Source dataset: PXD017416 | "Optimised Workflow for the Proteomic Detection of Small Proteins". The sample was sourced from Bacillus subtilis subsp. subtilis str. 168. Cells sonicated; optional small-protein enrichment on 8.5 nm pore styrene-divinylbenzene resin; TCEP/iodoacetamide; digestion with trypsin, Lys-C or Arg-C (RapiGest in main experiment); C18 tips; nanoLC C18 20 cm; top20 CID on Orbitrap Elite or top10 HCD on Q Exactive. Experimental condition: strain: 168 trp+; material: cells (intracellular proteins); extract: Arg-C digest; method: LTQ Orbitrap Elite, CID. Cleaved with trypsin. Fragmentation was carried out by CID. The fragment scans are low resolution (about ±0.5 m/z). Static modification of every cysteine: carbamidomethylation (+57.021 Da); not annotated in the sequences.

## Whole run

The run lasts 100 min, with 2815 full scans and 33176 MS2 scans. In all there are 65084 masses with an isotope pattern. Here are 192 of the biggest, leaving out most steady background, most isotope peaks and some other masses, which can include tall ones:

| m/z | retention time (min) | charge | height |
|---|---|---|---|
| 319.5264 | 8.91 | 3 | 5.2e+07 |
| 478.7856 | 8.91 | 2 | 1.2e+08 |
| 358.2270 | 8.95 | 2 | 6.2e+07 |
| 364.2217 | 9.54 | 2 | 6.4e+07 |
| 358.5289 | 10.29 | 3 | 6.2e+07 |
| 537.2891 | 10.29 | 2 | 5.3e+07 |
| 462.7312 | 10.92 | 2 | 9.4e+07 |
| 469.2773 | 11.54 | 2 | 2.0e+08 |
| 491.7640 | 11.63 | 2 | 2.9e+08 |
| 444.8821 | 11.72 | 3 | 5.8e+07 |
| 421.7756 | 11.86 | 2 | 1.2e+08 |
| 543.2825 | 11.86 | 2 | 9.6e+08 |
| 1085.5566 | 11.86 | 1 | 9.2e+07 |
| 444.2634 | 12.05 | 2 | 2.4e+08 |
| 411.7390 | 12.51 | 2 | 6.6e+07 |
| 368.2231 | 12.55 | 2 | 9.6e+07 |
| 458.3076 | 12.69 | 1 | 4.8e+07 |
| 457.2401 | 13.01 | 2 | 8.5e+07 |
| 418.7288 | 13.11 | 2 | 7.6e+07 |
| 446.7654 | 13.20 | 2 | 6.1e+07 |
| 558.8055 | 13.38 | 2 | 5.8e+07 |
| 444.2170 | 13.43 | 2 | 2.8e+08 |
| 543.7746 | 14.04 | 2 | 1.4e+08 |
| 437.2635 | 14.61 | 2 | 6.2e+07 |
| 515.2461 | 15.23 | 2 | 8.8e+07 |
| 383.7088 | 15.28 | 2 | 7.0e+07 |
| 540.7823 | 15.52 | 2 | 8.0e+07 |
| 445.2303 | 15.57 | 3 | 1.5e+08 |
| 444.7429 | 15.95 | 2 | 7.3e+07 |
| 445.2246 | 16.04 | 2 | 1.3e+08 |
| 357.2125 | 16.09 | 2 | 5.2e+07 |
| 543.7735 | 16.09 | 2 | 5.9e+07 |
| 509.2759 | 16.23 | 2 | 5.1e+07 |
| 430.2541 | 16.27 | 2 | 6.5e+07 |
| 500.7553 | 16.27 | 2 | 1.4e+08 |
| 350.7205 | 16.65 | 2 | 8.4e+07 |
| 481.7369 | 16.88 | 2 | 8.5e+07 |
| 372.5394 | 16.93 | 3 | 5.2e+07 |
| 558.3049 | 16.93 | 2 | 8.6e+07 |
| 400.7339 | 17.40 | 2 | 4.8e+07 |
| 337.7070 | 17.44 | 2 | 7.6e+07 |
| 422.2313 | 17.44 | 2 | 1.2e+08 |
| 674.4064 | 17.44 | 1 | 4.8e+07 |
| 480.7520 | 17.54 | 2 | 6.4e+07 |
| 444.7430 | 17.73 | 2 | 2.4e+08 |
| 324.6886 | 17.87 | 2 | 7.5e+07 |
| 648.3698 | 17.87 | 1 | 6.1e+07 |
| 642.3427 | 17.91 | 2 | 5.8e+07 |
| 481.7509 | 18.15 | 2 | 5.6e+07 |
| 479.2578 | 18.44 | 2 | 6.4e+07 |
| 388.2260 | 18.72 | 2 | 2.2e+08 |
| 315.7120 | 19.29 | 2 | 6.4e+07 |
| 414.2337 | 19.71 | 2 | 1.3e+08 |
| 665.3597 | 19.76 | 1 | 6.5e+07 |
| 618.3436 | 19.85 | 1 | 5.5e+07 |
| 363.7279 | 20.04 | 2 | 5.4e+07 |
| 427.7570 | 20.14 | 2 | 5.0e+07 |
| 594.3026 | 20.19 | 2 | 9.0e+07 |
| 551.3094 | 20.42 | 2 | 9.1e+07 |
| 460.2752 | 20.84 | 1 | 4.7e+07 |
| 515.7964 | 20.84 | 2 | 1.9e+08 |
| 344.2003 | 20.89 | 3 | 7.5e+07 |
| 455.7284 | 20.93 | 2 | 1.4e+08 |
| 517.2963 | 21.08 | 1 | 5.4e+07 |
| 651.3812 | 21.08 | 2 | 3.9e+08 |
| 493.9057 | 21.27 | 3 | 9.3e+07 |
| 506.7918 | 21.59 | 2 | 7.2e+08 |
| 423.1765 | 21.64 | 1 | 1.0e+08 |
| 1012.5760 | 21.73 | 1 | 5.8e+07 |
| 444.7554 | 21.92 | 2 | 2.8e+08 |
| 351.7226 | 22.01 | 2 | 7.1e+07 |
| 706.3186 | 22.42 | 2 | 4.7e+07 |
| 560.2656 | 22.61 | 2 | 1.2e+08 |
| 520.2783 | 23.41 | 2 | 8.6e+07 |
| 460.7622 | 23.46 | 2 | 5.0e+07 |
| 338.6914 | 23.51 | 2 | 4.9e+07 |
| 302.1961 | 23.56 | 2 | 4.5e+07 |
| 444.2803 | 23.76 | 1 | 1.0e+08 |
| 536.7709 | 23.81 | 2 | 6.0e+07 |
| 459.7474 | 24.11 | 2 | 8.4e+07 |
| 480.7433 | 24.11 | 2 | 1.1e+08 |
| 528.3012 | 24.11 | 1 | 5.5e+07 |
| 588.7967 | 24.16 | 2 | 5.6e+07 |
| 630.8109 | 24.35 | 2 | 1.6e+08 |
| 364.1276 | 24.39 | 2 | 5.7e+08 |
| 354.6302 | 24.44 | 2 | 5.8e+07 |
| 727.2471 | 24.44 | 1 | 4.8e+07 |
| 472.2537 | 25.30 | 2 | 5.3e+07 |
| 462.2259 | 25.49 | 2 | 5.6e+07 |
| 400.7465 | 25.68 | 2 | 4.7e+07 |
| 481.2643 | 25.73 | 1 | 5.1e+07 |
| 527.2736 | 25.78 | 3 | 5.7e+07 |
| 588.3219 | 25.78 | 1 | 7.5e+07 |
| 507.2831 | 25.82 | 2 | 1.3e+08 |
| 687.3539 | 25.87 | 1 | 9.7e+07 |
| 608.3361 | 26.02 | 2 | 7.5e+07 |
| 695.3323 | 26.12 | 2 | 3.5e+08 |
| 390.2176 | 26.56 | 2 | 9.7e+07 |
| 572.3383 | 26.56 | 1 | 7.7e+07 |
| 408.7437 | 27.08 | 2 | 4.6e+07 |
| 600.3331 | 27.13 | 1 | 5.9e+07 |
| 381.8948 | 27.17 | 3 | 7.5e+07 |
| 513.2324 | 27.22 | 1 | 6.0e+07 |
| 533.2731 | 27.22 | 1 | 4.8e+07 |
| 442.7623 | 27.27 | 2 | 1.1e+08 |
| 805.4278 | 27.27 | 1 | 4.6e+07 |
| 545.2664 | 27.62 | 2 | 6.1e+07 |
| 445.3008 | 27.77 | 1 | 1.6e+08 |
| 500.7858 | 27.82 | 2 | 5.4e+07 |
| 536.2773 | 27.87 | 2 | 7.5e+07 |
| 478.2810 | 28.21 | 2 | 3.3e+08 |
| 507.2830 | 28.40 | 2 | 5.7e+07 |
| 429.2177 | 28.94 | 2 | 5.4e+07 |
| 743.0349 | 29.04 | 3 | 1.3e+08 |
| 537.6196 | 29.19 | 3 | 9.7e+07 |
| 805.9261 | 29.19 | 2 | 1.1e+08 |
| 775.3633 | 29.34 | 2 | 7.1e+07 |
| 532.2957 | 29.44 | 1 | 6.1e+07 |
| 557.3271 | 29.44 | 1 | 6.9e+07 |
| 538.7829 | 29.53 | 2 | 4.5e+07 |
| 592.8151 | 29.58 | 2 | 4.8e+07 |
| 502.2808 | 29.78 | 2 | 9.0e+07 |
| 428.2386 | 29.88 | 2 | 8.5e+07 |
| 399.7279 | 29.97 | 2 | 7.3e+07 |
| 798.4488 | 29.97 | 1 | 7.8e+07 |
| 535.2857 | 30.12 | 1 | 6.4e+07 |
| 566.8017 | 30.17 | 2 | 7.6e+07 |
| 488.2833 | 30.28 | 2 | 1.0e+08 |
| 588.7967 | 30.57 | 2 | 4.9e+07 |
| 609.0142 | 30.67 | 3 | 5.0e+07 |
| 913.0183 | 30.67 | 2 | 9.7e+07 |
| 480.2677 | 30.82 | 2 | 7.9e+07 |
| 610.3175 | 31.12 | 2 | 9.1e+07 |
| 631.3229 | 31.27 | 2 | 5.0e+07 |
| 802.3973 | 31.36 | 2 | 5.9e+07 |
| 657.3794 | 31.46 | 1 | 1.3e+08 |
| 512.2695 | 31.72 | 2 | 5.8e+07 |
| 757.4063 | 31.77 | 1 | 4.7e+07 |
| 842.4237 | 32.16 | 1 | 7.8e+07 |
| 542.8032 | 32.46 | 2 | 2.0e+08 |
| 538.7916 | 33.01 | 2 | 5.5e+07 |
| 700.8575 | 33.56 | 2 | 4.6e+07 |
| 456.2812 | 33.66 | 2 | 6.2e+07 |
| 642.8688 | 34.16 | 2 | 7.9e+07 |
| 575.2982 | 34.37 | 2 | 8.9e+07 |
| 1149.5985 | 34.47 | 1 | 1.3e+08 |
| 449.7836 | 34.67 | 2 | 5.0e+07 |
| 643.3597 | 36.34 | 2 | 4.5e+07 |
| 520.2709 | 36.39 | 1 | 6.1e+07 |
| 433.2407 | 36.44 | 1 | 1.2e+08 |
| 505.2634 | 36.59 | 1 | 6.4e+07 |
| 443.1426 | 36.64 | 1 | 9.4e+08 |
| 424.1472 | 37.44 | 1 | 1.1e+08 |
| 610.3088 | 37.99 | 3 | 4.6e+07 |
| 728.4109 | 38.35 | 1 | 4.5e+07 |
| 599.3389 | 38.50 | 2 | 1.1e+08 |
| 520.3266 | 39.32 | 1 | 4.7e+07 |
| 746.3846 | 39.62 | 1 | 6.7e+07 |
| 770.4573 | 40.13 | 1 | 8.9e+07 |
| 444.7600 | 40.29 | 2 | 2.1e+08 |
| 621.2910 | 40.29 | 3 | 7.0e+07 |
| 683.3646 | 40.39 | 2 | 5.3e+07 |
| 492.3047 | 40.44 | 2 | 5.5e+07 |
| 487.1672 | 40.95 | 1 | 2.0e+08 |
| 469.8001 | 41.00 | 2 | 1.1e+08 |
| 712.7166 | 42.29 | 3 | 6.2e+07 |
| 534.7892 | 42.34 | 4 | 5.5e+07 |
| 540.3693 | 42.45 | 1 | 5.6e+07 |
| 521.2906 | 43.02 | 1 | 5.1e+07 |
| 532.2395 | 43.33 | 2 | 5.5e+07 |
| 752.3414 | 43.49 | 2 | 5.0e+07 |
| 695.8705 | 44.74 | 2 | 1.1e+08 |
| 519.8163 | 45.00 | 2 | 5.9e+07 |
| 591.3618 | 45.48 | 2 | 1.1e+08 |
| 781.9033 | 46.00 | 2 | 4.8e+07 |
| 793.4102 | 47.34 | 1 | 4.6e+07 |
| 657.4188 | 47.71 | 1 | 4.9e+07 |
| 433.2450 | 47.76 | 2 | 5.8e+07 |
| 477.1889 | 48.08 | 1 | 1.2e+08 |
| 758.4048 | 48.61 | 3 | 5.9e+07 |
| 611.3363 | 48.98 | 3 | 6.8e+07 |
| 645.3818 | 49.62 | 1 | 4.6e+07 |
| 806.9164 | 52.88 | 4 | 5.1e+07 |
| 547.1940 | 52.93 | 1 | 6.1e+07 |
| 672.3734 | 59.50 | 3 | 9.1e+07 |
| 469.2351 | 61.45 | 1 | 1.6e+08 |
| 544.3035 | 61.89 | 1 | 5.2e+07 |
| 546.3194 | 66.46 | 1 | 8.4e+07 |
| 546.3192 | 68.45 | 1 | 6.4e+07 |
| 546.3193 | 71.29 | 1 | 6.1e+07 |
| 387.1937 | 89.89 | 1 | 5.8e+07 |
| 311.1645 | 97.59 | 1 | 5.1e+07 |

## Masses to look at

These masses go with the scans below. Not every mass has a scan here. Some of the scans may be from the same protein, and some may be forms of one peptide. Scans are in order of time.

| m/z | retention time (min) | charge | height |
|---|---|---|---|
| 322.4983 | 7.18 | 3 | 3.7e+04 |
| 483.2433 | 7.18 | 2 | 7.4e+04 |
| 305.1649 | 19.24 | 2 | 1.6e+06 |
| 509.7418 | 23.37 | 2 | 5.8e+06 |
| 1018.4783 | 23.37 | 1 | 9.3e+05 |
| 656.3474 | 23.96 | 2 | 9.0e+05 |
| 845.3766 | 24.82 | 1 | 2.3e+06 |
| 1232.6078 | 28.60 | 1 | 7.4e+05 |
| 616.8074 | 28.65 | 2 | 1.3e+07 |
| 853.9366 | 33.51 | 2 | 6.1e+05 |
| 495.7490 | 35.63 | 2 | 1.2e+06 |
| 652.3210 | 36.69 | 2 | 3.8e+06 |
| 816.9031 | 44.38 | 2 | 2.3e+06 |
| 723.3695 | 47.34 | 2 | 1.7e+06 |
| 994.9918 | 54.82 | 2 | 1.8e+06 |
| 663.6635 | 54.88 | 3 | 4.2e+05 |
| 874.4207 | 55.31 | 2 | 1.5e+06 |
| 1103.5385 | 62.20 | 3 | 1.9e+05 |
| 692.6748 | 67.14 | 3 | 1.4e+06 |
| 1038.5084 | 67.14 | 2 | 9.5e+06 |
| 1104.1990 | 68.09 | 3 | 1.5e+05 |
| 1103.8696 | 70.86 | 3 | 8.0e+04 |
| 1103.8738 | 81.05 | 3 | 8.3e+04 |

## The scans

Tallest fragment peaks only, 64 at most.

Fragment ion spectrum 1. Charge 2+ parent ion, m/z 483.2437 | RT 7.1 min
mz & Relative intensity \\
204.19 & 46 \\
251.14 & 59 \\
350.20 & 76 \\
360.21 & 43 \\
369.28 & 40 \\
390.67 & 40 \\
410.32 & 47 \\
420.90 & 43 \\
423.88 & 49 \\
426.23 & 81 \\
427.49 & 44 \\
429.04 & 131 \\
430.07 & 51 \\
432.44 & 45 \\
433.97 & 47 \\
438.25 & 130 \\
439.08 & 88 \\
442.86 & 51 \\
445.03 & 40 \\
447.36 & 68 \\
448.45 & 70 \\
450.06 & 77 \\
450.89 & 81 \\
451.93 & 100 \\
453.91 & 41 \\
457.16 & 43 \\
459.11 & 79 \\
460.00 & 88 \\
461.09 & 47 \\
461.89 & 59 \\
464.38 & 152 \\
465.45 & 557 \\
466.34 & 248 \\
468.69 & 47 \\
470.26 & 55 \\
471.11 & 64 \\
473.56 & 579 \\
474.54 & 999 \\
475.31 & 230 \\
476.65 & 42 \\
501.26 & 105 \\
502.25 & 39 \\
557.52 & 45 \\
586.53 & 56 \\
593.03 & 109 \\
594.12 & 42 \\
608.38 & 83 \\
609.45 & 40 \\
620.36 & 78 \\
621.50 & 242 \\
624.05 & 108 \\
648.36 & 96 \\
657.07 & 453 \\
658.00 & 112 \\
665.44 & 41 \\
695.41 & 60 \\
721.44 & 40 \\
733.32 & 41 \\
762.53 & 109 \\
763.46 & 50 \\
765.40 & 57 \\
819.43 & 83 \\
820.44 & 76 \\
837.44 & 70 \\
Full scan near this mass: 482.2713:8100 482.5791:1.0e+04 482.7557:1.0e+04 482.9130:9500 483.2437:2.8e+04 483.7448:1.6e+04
Matches:
1. NRTEFNGK, probability 0.99
Source protein: Flagellin (hag, P02968) (or a close relative)
Annotation:
204.19 y2
426.23 y7^2+
465.45 y4
474.54 precursor-18^2+
501.26 b4
502.25 b4 isotope
620.36 a5
648.36 b5
695.41 y6
762.53 b6
763.46 b6 isotope
819.43 b7

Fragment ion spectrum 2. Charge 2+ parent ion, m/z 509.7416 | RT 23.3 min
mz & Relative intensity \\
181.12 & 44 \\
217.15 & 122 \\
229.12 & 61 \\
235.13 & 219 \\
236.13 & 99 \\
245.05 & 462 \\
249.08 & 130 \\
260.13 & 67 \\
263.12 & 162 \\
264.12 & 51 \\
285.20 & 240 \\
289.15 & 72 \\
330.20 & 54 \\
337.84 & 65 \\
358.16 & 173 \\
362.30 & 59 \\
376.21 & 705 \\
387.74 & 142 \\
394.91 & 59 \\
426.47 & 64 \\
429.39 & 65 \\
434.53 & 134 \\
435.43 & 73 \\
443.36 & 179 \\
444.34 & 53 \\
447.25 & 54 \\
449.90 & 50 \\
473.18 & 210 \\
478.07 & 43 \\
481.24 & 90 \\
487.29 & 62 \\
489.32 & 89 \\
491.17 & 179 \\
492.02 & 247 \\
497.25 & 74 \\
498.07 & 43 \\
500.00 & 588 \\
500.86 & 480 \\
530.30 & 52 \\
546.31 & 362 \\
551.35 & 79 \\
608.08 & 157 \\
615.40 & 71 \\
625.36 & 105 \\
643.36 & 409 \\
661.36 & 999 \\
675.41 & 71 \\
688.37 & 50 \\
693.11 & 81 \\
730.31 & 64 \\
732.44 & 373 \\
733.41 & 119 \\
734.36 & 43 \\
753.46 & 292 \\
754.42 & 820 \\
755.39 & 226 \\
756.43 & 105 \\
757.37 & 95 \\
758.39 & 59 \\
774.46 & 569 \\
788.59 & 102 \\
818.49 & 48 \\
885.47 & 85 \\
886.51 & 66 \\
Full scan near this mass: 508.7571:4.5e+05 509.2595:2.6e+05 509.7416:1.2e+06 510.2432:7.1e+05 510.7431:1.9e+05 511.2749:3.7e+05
Matches:
1. DEIDGISNR, probability 0.99
Source protein: Flagellin (hag, P02968)
Annotation:
217.15 a2
245.05 b2
289.15 y2
330.20 a3
358.16 b3
376.21 y3
387.74 y7^2+
443.36 y8-18^2+
473.18 b4
489.32 y4
530.30 b5
546.31 y5
615.40 a6
625.36 b6-18
643.36 b6
661.36 y6
730.31 b7
774.46 y7
885.47 y8-18

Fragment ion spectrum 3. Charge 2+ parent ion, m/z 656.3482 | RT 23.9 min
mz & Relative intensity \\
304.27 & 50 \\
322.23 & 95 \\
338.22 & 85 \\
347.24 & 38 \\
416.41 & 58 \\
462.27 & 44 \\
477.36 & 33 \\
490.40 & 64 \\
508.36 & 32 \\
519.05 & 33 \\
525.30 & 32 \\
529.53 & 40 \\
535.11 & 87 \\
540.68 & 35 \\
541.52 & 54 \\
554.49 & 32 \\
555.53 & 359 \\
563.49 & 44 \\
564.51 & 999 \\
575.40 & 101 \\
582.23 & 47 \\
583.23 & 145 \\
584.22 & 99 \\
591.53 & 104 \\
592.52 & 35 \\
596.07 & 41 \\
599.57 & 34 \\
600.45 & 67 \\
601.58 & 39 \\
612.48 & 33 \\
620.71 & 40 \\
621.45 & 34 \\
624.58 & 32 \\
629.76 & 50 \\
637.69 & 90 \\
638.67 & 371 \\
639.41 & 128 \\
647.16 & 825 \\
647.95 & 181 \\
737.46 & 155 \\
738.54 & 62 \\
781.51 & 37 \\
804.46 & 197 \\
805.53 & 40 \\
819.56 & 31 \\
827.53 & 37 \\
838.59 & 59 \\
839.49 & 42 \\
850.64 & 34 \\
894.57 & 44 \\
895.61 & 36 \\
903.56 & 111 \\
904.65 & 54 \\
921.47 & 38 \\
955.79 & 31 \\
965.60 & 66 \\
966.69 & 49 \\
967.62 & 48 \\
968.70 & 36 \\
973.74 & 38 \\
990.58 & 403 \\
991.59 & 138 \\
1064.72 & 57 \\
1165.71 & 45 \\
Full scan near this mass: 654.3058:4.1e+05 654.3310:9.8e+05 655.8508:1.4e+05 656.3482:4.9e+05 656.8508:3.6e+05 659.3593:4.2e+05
Matches:
1. ALHSVNDLDVTK, probability 0.99
Source protein: Flagellin (hag, P02968)
Annotation:
304.27 b3-18
322.23 b3
347.24 y3
462.27 y4
490.40 b5-18
508.36 b5
555.53 y10-18^2+
564.51 y10^2+
575.40 y5
647.16 precursor-18^2+
737.46 b7
738.54 b7 isotope
804.46 y7
805.53 y7 isotope
850.64 b8
903.56 y8
904.65 y8 isotope
965.60 b9
966.69 b9 isotope
990.58 y9
991.59 y9 isotope
1064.72 b10
1165.71 b11

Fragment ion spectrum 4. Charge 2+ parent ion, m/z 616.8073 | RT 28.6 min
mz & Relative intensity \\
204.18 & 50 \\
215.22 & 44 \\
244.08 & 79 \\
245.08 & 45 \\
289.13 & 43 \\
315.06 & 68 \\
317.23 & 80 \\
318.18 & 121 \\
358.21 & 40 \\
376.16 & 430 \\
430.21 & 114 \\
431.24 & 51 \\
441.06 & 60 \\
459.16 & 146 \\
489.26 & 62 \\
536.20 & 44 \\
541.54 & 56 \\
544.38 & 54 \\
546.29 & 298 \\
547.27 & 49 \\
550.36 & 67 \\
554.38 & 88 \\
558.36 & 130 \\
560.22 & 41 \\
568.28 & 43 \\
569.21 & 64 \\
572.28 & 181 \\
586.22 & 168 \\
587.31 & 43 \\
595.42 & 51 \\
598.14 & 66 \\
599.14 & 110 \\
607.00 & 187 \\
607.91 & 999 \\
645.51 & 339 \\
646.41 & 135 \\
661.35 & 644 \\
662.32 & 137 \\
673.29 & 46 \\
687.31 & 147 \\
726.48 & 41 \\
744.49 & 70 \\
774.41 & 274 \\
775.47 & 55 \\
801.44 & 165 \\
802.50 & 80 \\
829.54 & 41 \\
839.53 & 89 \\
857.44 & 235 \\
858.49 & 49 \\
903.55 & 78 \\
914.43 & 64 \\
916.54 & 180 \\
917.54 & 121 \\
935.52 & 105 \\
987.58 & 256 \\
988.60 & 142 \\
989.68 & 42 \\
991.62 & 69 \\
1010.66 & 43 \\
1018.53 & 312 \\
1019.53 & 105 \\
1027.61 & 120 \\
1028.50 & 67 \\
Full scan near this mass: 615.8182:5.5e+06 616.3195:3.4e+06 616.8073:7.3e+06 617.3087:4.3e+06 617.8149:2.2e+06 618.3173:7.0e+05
Relative to scan 2, the neutral mass is about 214.13 Da heavier. The peaks in common include that scan's y2, y3, y4, y5, y6 and y7. Moved by the same mass: that scan's b2 to 459.16 (b4 here), b3 to 572.28 (b5 here), b4 to 687.31 (b6 here), b6 to 857.44 (b8 here).
Matches:
1. LTDEIDGISNR, probability 0.99
Source protein: Flagellin (hag, P02968)
Annotation:
215.22 b2
289.13 y2
358.21 y3-18
376.16 y3
459.16 b4
489.26 y4
544.38 a5
546.29 y5
547.27 y5 isotope
560.22 y10^2+
572.28 b5
607.91 precursor-18^2+
661.35 y6
662.32 y6 isotope
687.31 b6
774.41 y7
775.47 y7 isotope
857.44 b8
858.49 b8 isotope
903.55 y8
1018.53 y9
1019.53 y9 isotope

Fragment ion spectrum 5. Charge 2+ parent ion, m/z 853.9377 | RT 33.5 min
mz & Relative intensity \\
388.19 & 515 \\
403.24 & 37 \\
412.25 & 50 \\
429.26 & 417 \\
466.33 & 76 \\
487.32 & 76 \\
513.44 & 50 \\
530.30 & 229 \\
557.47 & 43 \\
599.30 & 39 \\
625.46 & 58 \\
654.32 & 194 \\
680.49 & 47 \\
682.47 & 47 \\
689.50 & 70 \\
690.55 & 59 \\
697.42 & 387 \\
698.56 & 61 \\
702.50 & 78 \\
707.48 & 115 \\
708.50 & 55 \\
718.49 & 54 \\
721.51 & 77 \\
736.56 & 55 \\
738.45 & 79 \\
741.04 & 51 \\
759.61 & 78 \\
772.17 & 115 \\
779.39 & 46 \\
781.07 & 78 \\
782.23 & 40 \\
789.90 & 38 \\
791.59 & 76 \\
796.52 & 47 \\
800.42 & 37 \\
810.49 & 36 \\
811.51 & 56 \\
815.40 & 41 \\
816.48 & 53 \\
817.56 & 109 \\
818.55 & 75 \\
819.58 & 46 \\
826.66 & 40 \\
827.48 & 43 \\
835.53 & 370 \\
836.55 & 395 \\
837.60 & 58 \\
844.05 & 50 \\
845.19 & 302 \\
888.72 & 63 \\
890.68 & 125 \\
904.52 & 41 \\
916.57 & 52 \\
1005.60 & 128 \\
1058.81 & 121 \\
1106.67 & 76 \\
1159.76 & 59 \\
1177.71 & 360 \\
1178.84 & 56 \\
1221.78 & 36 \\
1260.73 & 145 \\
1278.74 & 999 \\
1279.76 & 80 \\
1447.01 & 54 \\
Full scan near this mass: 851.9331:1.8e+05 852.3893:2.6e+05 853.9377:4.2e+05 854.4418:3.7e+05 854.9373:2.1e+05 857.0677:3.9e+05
Matches:
1. LLDGTYKVDTATPANQ, probability 0.99
Source protein: Flagellin (hag, P02968)
Annotation:
412.25 y4-17
429.26 y4
530.30 y5
702.50 y7
741.04 y14^2+
772.17 b15-18^2+
791.59 b7
800.42 y8-17
817.56 y8
845.19 precursor-18^2+
890.68 b8
916.57 y9
1005.60 b9
1106.67 b10
1159.76 b11-18
1177.71 b11
1178.84 b11 isotope
1260.73 b12-18
1278.74 b12
1279.76 b12 isotope

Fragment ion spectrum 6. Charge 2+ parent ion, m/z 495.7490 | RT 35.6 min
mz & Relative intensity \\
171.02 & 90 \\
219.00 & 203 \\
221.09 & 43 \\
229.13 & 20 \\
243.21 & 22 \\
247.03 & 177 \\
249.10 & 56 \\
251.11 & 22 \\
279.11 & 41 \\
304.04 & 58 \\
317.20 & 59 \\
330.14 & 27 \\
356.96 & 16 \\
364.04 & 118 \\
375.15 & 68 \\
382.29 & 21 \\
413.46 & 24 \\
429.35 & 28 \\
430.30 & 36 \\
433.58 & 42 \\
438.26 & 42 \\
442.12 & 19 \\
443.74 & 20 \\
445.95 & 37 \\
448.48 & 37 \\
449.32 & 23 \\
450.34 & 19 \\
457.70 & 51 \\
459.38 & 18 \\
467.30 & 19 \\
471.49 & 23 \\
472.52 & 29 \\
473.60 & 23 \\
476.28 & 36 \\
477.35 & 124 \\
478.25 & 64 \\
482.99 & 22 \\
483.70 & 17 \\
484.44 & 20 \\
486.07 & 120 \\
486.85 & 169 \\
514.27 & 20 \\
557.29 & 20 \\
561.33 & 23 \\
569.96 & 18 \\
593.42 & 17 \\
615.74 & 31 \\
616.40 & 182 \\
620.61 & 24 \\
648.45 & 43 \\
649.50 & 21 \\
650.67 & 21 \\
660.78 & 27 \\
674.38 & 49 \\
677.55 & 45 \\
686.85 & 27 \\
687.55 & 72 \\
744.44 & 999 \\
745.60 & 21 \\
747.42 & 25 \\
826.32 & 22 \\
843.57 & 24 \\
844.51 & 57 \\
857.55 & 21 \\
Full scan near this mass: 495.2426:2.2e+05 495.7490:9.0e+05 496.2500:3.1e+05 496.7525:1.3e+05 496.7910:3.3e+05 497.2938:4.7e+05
Matches:
1. DMGADALGIK, probability 0.99
Source protein: Flagellin (hag, P02968)
Annotation:
219.00 a2
229.13 b2-18
243.21 y2-17
247.03 b2
304.04 b3
317.20 y3
364.04 y8-18^2+
375.15 b4
430.30 y4
486.85 precursor-18^2+
561.33 b6
616.40 y6
674.38 b7
687.55 y7
744.44 y8
745.60 y8 isotope
826.32 b9-18
844.51 b9
857.55 y9-18

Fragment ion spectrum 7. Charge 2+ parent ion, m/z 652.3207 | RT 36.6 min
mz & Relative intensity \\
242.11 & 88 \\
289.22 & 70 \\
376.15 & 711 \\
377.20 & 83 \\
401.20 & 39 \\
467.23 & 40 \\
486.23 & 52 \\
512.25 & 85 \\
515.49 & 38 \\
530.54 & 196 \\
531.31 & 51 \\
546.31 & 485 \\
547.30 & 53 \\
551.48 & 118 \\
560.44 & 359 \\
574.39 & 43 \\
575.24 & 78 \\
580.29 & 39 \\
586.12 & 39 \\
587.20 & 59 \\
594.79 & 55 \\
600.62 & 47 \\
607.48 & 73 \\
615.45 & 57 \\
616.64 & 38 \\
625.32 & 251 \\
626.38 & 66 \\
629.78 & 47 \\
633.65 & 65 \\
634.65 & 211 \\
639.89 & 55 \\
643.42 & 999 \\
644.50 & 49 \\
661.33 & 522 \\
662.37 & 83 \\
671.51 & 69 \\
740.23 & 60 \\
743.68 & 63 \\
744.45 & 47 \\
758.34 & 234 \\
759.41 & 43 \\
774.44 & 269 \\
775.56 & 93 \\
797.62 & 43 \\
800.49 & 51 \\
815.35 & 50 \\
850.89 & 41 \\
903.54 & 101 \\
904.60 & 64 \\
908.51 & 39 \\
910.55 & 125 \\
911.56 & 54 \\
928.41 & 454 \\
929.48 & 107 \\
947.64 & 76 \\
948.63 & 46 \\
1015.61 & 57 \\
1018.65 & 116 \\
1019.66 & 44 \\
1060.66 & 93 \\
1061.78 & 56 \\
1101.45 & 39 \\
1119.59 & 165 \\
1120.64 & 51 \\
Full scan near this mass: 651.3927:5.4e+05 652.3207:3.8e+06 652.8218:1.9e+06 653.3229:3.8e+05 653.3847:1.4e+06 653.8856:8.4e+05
Against scan 4, the neutral mass is about 71.03 Da heavier. Recurring here: scan 4's y2, y3, y5, y6, y7, y8, y9 and y10^2+. Shifted by that mass: that scan's b4 to 530.54 (b5 here), b6 to 758.34 (b7 here), b8 to 928.41 (b9 here).
Matches:
1. ALTDEIDGISNR, probability 0.90
Source protein: Flagellin (hag, P02968)
Annotation:
289.22 y2
376.15 y3
377.20 y3 isotope
401.20 b4
512.25 b5-18
530.54 b5
546.31 y5
547.30 y5 isotope
551.48 y10-18^2+
560.44 y10^2+
625.32 b6-18
626.38 b6-18 isotope
661.33 y6
662.37 y6 isotope
740.23 b7-18
758.34 b7
759.41 b7 isotope
774.44 y7
775.56 y7 isotope
815.35 b8
903.54 y8
904.60 y8 isotope
910.55 b9-18
911.56 b9-18 isotope
928.41 b9
929.48 b9 isotope
1015.61 b10
1018.65 y9
1019.66 y9 isotope
1119.59 y10
1120.64 y10 isotope

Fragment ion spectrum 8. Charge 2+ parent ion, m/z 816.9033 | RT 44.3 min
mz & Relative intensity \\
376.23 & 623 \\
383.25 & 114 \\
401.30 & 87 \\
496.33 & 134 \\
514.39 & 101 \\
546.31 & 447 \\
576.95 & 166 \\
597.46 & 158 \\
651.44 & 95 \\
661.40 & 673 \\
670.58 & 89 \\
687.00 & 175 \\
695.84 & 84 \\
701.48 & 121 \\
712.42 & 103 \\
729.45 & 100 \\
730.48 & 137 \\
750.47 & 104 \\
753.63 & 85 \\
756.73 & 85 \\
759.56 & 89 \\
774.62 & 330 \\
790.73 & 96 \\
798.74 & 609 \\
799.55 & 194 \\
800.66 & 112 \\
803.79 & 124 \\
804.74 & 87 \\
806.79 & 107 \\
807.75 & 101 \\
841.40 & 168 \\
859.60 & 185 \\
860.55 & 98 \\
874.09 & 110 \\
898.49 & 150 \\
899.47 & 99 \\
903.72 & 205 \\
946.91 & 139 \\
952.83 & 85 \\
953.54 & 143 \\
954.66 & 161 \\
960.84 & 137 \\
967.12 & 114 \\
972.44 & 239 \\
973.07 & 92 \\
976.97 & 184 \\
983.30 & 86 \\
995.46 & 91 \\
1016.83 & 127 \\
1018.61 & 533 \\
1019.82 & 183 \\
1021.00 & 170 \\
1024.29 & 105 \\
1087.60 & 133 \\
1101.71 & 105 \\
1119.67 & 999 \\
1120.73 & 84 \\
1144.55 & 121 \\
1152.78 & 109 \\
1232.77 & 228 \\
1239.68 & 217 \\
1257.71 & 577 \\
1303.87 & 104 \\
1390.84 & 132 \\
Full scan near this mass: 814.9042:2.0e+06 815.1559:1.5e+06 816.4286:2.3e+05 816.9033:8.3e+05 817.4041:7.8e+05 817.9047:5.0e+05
Against scan 7, this peptide measures about 329.17 Da heavier. The peaks in common include scan 7's y3, y5, y6, y7, y8, y9 and y10. Shifted by that mass: that scan's b4 to 730.48 (b7 here), b5 to 859.60 (b8 here), b7 to 1087.60 (b10 here), b8 to 1144.55 (b11 here), b9 to 1257.71 (b12 here).
Matches:
1. EISALTDEIDGISNR, probability 0.99
Source protein: Flagellin (hag, P02968)
Annotation:
376.23 y3
383.25 b4-18
401.30 b4
496.33 b5-18
514.39 b5
546.31 y5
597.46 b6-18
661.40 y6
712.42 b7-18
730.48 b7
774.62 y7
859.60 b8
860.55 b8 isotope
903.72 y8
954.66 b9-18
972.44 b9
1018.61 y9
1087.60 b10
1119.67 y10
1120.73 y10 isotope
1144.55 b11
1232.77 y11
1239.68 b12-18
1257.71 b12
1303.87 y12
1390.84 y13

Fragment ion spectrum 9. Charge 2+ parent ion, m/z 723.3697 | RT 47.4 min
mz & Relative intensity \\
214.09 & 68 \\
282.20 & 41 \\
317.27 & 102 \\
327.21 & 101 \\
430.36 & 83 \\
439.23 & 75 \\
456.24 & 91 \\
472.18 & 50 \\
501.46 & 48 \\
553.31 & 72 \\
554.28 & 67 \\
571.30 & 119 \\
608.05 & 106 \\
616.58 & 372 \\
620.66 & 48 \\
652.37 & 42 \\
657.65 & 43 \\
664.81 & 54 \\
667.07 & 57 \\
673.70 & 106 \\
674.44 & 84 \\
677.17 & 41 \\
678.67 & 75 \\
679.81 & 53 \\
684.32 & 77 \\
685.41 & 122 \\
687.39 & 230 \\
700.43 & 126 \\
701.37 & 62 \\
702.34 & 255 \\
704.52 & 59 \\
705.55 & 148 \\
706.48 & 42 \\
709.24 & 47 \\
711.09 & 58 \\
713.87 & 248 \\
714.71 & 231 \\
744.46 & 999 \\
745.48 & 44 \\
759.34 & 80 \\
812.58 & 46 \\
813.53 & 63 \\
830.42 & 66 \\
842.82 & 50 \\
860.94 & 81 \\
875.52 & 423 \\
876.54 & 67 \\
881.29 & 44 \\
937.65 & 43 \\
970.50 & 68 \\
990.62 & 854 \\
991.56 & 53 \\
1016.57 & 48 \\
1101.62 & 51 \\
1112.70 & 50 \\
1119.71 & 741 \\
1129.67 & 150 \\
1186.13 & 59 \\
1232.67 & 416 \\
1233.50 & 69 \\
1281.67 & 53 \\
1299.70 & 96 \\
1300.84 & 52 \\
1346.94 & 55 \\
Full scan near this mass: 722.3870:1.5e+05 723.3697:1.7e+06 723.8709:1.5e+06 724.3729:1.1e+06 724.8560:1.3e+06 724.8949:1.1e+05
Compared with scan 6, this peptide measures about 455.24 Da heavier. The peaks in common include scan 6's y3, y4, y7 and y8. Moved by the same mass: scan 6's b2 to 702.34 (b6 here), b3 to 759.34 (b7 here), b4 to 830.42 (b8 here), b6 to 1016.57 (b10 here), b7 to 1129.67 (b11 here).
Matches:
1. VNIEDMGADALGIK, probability 0.99
Source protein: Flagellin (hag, P02968)
Annotation:
214.09 b2
317.27 y3
327.21 b3
430.36 y4
439.23 b4-17
456.24 b4
501.46 y5
553.31 b5-18
571.30 b5
608.05 y12-18^2+
616.58 y6 or y12^2+
684.32 b6-18
685.41 b6-17
687.39 y7
702.34 b6
744.46 y8
745.48 y8 isotope
759.34 b7
813.53 b8-17
830.42 b8
875.52 y9
876.54 y9 isotope
990.62 y10
991.56 y10 isotope
1016.57 b10
1119.71 y11
1129.67 b11
1232.67 y12
1233.50 y12 isotope
1281.67 b13-18
1299.70 b13
1300.84 b13 isotope

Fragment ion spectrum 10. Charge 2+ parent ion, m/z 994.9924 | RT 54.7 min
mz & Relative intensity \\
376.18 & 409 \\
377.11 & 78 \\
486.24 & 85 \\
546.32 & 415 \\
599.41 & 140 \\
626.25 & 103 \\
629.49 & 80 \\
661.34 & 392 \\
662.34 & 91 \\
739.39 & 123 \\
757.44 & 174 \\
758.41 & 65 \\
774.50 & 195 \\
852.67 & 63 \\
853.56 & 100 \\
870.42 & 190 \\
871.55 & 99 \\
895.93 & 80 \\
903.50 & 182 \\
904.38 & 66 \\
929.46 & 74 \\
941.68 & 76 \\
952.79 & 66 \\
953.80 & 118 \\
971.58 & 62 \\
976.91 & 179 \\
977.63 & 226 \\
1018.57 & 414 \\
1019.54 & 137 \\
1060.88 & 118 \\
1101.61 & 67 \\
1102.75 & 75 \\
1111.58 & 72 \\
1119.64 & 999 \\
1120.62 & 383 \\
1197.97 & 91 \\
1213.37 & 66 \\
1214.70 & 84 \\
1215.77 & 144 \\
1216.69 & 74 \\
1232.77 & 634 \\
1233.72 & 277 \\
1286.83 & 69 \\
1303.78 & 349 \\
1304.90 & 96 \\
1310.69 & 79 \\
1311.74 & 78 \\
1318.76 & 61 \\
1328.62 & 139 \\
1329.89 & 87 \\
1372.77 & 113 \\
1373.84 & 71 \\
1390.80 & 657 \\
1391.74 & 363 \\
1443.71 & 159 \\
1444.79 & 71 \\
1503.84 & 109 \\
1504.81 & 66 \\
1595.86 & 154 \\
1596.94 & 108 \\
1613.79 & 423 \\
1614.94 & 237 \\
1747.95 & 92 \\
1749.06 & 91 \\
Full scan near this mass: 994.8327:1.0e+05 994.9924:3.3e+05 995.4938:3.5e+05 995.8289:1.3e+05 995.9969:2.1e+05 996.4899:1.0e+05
Against scan 8, the neutral mass is about 356.18 Da heavier. Recurring here: scan 8's y6, y7, y8, y9, y10, y11, y12 and y13. Shifted by that mass: that scan's b4 to 757.44 (b7 here), b5 to 870.42 (b8 here), b8 to 1215.77 (b11 here), b9 to 1328.62 (b12 here), b10 to 1443.71 (b13 here).
Matches:
1. IQDEISALTDEIDGISNR, probability 0.99
Source protein: Flagellin (hag, P02968)
Annotation:
376.18 y3
377.11 y3 isotope
486.24 b4
546.32 y5
599.41 b5
661.34 y6
662.34 y6 isotope
739.39 b7-18
757.44 b7
758.41 b7 isotope
774.50 y7
852.67 b8-18
853.56 b8-17
870.42 b8
871.55 b8 isotope
903.50 y8
904.38 y8 isotope
929.46 y17-18^2+
971.58 b9
1018.57 y9
1019.54 y9 isotope
1101.61 y10-18
1119.64 y10
1120.62 y10 isotope
1214.70 y11-18
1215.77 b11
1216.69 b11 isotope
1232.77 y11
1233.72 y11 isotope
1286.83 y12-17
1303.78 y12
1304.90 y12 isotope
1310.69 b12-18
1328.62 b12
1372.77 y13-18
1373.84 y13-18 isotope
1390.80 y13
1391.74 y13 isotope
1443.71 b13
1444.79 b13 isotope
1503.84 y14
1504.81 y14 isotope
1595.86 b15-18
1596.94 b15-18 isotope
1613.79 b15
1614.94 b15 isotope
1747.95 y16
1749.06 y16 isotope

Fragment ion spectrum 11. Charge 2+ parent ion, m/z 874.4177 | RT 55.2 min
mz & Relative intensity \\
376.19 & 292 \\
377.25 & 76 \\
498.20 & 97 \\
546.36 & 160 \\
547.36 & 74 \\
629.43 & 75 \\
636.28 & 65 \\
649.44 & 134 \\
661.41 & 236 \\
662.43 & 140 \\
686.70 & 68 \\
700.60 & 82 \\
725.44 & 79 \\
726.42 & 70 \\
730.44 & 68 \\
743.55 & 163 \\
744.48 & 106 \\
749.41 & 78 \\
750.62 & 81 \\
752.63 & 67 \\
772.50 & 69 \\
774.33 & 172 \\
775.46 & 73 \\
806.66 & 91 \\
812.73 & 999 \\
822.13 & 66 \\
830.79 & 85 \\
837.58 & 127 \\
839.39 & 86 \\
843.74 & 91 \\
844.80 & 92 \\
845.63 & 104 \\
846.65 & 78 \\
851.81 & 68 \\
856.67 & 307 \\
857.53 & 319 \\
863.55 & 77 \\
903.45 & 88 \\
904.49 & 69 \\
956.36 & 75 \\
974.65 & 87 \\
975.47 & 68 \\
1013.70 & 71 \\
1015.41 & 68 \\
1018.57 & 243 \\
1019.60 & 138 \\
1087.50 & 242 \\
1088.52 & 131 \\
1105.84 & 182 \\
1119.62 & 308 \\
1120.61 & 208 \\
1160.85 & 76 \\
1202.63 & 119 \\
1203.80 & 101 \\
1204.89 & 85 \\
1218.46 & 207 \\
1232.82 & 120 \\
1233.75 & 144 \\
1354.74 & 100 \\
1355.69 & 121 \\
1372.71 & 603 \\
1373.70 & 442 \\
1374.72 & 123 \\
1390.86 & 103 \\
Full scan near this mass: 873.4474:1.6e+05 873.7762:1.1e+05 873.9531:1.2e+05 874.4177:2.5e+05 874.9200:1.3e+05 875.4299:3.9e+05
Relative to scan 8, this peptide measures about 115.03 Da heavier. Recurring here: that scan's y3, y5, y6, y7, y8, y9, y10 and y13. Shifted by that mass: scan 8's b5 to 629.43 (b6 here), b9 to 1087.50 (b10 here), b10 to 1202.63 (b11 here), b12 to 1372.71 (b13 here).
Matches:
1. DEISALTDEIDGISNR, probability 0.99
Source protein: Flagellin (hag, P02968)
Annotation:
376.19 y3
377.25 y3 isotope
498.20 b5-18
546.36 y5
547.36 y5 isotope
629.43 b6
661.41 y6
730.44 b7
743.55 y14-18^2+
752.63 y14^2+
774.33 y7
775.46 y7 isotope
903.45 y8
956.36 b9-18
1018.57 y9
1019.60 y9 isotope
1087.50 b10
1088.52 b10 isotope
1119.62 y10
1120.61 y10 isotope
1202.63 b11
1203.80 b11 isotope
1354.74 b13-18
1372.71 b13
1373.70 b13 isotope
1390.86 y13

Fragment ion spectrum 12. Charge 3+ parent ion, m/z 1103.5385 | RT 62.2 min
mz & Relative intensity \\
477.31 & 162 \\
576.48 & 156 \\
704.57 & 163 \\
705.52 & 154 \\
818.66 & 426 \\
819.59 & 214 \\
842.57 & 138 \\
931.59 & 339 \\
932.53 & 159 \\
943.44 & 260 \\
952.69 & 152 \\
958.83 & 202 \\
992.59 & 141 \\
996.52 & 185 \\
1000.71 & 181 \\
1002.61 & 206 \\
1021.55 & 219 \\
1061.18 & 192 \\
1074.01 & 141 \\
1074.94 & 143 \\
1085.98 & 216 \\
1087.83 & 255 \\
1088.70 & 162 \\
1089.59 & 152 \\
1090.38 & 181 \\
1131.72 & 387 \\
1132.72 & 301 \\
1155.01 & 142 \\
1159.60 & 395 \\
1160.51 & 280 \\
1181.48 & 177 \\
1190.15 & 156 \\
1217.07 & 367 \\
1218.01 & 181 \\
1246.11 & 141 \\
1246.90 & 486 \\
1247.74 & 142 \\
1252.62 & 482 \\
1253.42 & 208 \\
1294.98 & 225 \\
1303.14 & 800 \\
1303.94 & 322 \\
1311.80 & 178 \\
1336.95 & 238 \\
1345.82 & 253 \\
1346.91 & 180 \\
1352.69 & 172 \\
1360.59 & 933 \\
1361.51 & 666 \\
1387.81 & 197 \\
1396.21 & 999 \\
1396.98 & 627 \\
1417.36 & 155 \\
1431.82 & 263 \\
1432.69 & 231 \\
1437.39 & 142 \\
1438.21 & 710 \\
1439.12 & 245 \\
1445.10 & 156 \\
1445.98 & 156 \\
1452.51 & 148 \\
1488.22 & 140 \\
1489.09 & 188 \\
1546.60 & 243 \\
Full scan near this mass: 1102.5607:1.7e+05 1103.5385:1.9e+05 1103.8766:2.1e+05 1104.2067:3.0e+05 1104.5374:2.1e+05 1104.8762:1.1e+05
Matches:
1. FADNAADTADIGFDAQLKVVDEAINQVSSQR, probability 0.99
Source protein: Flagellin (hag, P02968)
Annotation:
477.31 y4
576.48 y5
704.57 y6
818.66 y7
819.59 y7 isotope
931.59 y8
932.53 y8 isotope
943.44 y17^2+
1000.71 y18^2+
1002.61 y9
1131.72 y10
1132.72 y10 isotope
1159.60 y21^2+
1217.07 y22^2+
1246.11 b24^2+
1252.62 y23^2+
1303.14 b25^2+ or y24^2+
1345.82 y12
1346.91 y12 isotope
1360.59 y25^2+
1488.22 y28^2+

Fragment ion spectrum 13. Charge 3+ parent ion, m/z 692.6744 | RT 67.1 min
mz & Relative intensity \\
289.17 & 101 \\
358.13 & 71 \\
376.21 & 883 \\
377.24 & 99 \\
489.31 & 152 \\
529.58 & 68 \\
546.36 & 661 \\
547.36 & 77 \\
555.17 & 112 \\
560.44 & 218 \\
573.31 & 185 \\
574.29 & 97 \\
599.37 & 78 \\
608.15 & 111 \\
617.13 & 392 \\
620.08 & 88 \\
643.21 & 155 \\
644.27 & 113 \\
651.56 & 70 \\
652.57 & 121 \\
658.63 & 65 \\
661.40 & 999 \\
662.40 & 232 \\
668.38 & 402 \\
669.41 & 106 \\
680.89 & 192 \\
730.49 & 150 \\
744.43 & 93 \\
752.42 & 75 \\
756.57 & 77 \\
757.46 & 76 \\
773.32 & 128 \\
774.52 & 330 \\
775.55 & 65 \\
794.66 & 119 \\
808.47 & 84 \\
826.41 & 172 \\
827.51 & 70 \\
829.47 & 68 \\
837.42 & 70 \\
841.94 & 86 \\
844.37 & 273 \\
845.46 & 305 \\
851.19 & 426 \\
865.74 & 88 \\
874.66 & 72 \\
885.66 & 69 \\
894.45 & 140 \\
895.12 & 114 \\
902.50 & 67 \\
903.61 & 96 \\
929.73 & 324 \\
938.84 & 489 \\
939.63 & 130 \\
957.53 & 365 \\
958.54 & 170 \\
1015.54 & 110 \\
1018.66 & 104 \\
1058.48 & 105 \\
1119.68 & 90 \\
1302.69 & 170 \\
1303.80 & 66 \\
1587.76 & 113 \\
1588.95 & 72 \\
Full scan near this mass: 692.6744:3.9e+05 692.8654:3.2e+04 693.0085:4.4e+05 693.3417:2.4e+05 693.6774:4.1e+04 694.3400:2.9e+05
Against scan 10, the neutral mass is about 87.03 Da heavier. Recurring here: that scan's y3, y5, y6, y7, y8, y9 and y10. Shifted by that mass: scan 10's b4 to 573.31 (b5 here), b7 to 844.37 (b8 here), b8 to 957.53 (b9 here), b9 to 1058.48 (b10 here), b11 to 1302.69 (b12 here).
Matches:
1. SIQDEISALTDEIDGISNR, probability 0.99
Source protein: Flagellin (hag, P02968)
Annotation:
289.17 y2
376.21 y3
377.24 y3 isotope
489.31 y4
546.36 y5
547.36 y5 isotope
560.44 y10^2+
573.31 b5
617.13 y11^2+
652.57 y12^2+
661.40 y6
662.40 y6 isotope
668.38 b6-18
669.41 b6-18 isotope
752.42 y14^2+
773.32 b7
774.52 y7
775.55 y7 isotope
794.66 b15^2+
826.41 b8-18
841.94 b16-18^2+
844.37 b8
851.19 b16^2+
874.66 y16^2+
894.45 b17^2+
903.61 y8
929.73 y17-18^2+
938.84 y17^2+
957.53 b9
958.54 b9 isotope
1018.66 y9
1058.48 b10
1119.68 y10
1302.69 b12
1587.76 b15
1588.95 b15 isotope

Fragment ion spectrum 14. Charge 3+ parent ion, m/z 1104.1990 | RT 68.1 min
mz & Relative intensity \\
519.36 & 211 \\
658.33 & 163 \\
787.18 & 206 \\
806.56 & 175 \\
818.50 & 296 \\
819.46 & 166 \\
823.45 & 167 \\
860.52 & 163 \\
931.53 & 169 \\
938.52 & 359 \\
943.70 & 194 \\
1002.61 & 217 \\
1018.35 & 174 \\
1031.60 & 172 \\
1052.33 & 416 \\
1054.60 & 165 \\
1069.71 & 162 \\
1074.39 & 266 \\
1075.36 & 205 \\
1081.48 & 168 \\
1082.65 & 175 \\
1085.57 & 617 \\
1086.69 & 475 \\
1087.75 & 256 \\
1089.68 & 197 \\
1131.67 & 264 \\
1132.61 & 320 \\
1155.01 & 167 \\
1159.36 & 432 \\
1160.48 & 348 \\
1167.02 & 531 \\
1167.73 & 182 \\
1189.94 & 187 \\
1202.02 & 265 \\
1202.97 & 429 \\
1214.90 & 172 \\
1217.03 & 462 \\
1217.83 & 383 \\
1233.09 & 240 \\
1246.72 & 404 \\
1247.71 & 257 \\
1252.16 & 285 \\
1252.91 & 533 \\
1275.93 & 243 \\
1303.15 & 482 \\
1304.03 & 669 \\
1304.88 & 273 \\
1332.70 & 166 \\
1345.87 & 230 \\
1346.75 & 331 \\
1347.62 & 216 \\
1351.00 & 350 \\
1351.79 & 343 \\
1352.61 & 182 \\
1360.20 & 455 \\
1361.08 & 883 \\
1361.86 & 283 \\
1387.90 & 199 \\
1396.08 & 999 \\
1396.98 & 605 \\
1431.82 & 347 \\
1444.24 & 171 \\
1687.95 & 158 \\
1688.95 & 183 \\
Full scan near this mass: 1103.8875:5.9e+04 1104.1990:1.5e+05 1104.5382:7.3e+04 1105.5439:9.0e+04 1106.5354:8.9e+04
Matches:
1. FADNAADTADIGFDAQ(+0.98)LKVVDEAINQVSSQR via the M+1 peak, probability 0.80
2. FADN(+0.98)AADTADIGFDAQ(+0.98)LKVVDEAINQVSSQR, probability 0.05
Source protein: Flagellin (hag, P02968)
Annotation for the leading candidate:
519.36 b5
787.18 y14^2+
818.50 y7
819.46 y7 isotope
860.52 b17-18^2+ or b9-17
931.53 y8
943.70 y17^2+
1002.61 y9
1074.39 y19^2+
1131.67 y10
1155.01 b22^2+
1159.36 y21^2+
1189.94 b23^2+
1217.03 y22^2+
1246.72 y11 or b24^2+
1252.91 y23^2+
1303.15 y24^2+
1304.03 b25^2+
1345.87 y12
1361.08 y25^2+
1396.08 y26^2+
1431.82 y27^2+

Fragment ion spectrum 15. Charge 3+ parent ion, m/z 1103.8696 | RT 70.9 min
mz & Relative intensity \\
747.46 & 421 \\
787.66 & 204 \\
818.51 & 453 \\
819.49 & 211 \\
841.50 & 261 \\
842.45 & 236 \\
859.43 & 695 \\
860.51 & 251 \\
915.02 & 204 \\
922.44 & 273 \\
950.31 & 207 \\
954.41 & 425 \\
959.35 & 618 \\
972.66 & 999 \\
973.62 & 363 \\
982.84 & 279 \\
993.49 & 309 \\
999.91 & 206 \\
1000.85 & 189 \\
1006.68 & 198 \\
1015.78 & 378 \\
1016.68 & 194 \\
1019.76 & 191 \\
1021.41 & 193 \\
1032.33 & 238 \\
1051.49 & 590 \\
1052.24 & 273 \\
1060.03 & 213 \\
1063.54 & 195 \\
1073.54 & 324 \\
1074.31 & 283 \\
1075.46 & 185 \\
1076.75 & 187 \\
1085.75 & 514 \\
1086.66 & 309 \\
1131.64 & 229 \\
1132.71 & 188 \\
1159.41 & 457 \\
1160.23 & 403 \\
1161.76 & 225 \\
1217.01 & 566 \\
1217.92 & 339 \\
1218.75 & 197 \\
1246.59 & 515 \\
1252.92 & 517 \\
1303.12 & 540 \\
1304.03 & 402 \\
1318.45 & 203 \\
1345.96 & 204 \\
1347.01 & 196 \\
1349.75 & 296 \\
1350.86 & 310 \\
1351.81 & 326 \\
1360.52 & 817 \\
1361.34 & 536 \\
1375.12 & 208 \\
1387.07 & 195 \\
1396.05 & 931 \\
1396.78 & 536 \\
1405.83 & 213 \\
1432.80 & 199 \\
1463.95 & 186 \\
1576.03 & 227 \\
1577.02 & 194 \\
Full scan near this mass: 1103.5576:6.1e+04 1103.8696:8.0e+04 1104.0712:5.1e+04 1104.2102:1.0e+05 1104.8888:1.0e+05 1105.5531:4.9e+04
Against scan 12, the neutral mass is about 0.99 Da heavier. Recurring here: that scan's y7, y10, y21^2+, y22^2+, y23^2+ and y25^2+.
Matches:
1. FADNAADTADIGFDAQ(+0.98)LKVVDEAINQVSSQR, probability 0.70
Source protein: Flagellin (hag, P02968), if the peptide is right
Annotation:
818.51 y7
819.49 y7 isotope
982.84 b19^2+
1131.64 y10
1132.71 y10 isotope
1159.41 y21^2+
1217.01 y22^2+
1246.59 y11
1252.92 y23^2+
1303.12 y24^2+
1360.52 y25^2+
1396.05 y26^2+

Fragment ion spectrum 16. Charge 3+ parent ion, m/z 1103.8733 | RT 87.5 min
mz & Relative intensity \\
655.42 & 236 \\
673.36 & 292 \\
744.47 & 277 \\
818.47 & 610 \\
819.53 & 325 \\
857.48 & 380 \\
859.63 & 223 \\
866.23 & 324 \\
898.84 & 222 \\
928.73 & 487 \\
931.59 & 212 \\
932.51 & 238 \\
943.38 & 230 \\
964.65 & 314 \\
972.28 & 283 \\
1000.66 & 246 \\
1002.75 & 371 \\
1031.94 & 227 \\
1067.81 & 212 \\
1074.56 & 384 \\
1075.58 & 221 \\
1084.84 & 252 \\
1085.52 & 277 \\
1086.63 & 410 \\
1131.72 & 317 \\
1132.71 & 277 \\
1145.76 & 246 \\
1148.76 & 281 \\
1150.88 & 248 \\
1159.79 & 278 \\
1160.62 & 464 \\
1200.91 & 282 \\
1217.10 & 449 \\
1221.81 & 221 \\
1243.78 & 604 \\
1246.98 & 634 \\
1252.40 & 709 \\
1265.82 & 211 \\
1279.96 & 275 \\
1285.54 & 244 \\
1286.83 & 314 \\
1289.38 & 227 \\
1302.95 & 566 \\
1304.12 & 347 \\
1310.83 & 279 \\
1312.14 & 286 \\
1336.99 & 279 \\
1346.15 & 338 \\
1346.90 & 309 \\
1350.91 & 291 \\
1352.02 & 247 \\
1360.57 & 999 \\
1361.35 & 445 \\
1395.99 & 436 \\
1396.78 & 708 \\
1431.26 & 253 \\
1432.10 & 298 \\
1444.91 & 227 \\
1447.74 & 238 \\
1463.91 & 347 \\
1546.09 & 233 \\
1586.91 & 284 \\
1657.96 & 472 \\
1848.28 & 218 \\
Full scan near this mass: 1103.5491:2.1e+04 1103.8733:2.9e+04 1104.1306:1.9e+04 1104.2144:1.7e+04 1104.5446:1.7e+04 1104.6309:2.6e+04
Matches:
1. FADNAADTADIGFDAQLKVVDEAINQVSSQR via the M+1 peak, probability 0.40
2. FADNAADTADIGFDAQ(+0.98)LKVVDEAINQVSSQR, probability 0.40
Source protein: Flagellin (hag, P02968), if the peptide is right
Annotation for the leading candidate:
818.47 y7
819.53 y7 isotope
859.63 b9-18
898.84 y16-18^2+
931.59 y8
943.38 y17^2+
1000.66 y18^2+
1002.75 y9
1074.56 y19^2+
1131.72 y10
1132.71 y10 isotope
1217.10 y22^2+
1252.40 y23^2+
1302.95 y24^2+
1346.15 y12
1360.57 y25^2+
1395.99 y26^2+
1431.26 y27^2+
1444.91 y13
1546.09 y29^2+

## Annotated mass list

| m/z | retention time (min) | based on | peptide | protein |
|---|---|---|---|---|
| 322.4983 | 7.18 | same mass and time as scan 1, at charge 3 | NRTEFNGK | hag (or a close relative) |
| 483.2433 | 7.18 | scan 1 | NRTEFNGK | hag (or a close relative) |
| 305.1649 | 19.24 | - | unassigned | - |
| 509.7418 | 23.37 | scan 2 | DEIDGISNR | hag |
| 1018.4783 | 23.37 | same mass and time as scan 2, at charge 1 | DEIDGISNR | hag |
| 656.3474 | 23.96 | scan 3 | ALHSVNDLDVTK | hag |
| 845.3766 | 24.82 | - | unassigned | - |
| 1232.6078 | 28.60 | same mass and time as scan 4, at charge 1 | LTDEIDGISNR | hag |
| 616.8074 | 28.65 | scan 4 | LTDEIDGISNR | hag |
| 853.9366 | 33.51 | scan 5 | LLDGTYKVDTATPANQ | hag |
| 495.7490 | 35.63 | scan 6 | DMGADALGIK | hag |
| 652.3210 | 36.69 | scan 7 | ALTDEIDGISNR | hag |
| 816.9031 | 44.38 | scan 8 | EISALTDEIDGISNR | hag |
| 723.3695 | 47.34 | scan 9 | VNIEDMGADALGIK | hag |
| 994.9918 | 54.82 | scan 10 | IQDEISALTDEIDGISNR | hag |
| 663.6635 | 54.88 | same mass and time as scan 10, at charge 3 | IQDEISALTDEIDGISNR | hag |
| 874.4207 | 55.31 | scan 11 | DEISALTDEIDGISNR | hag |
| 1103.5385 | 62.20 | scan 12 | FADNAADTADIGFDAQLKVVDEAINQVSSQR | hag |
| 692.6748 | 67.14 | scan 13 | SIQDEISALTDEIDGISNR | hag |
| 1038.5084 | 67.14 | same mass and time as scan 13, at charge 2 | SIQDEISALTDEIDGISNR | hag |
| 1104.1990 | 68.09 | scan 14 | FADNAADTADIGFDAQ(+0.98)LKVVDEAINQVSSQR via the M+1 peak (modification uncertain) | hag |
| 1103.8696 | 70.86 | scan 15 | FADNAADTADIGFDAQ(+0.98)LKVVDEAINQVSSQR (uncertain) | hag, if the peptide is right |
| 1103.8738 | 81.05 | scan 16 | FADNAADTADIGFDAQLKVVDEAINQVSSQR via the M+1 peak (only a guess) | hag, if the peptide is right |

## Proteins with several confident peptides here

- Scans 1, 2, 3, 4, 5, 6, 7, 8, 9, 10, 11, 12, 13 and 14: 13 peptides of Flagellin (hag, P02968). These scans cover residues 111-135, 137-152, 169-182 and 190-232 of its 304 residues. 1 of the peptides could also come from a close relative. Scans 15 and 16 may belong here too.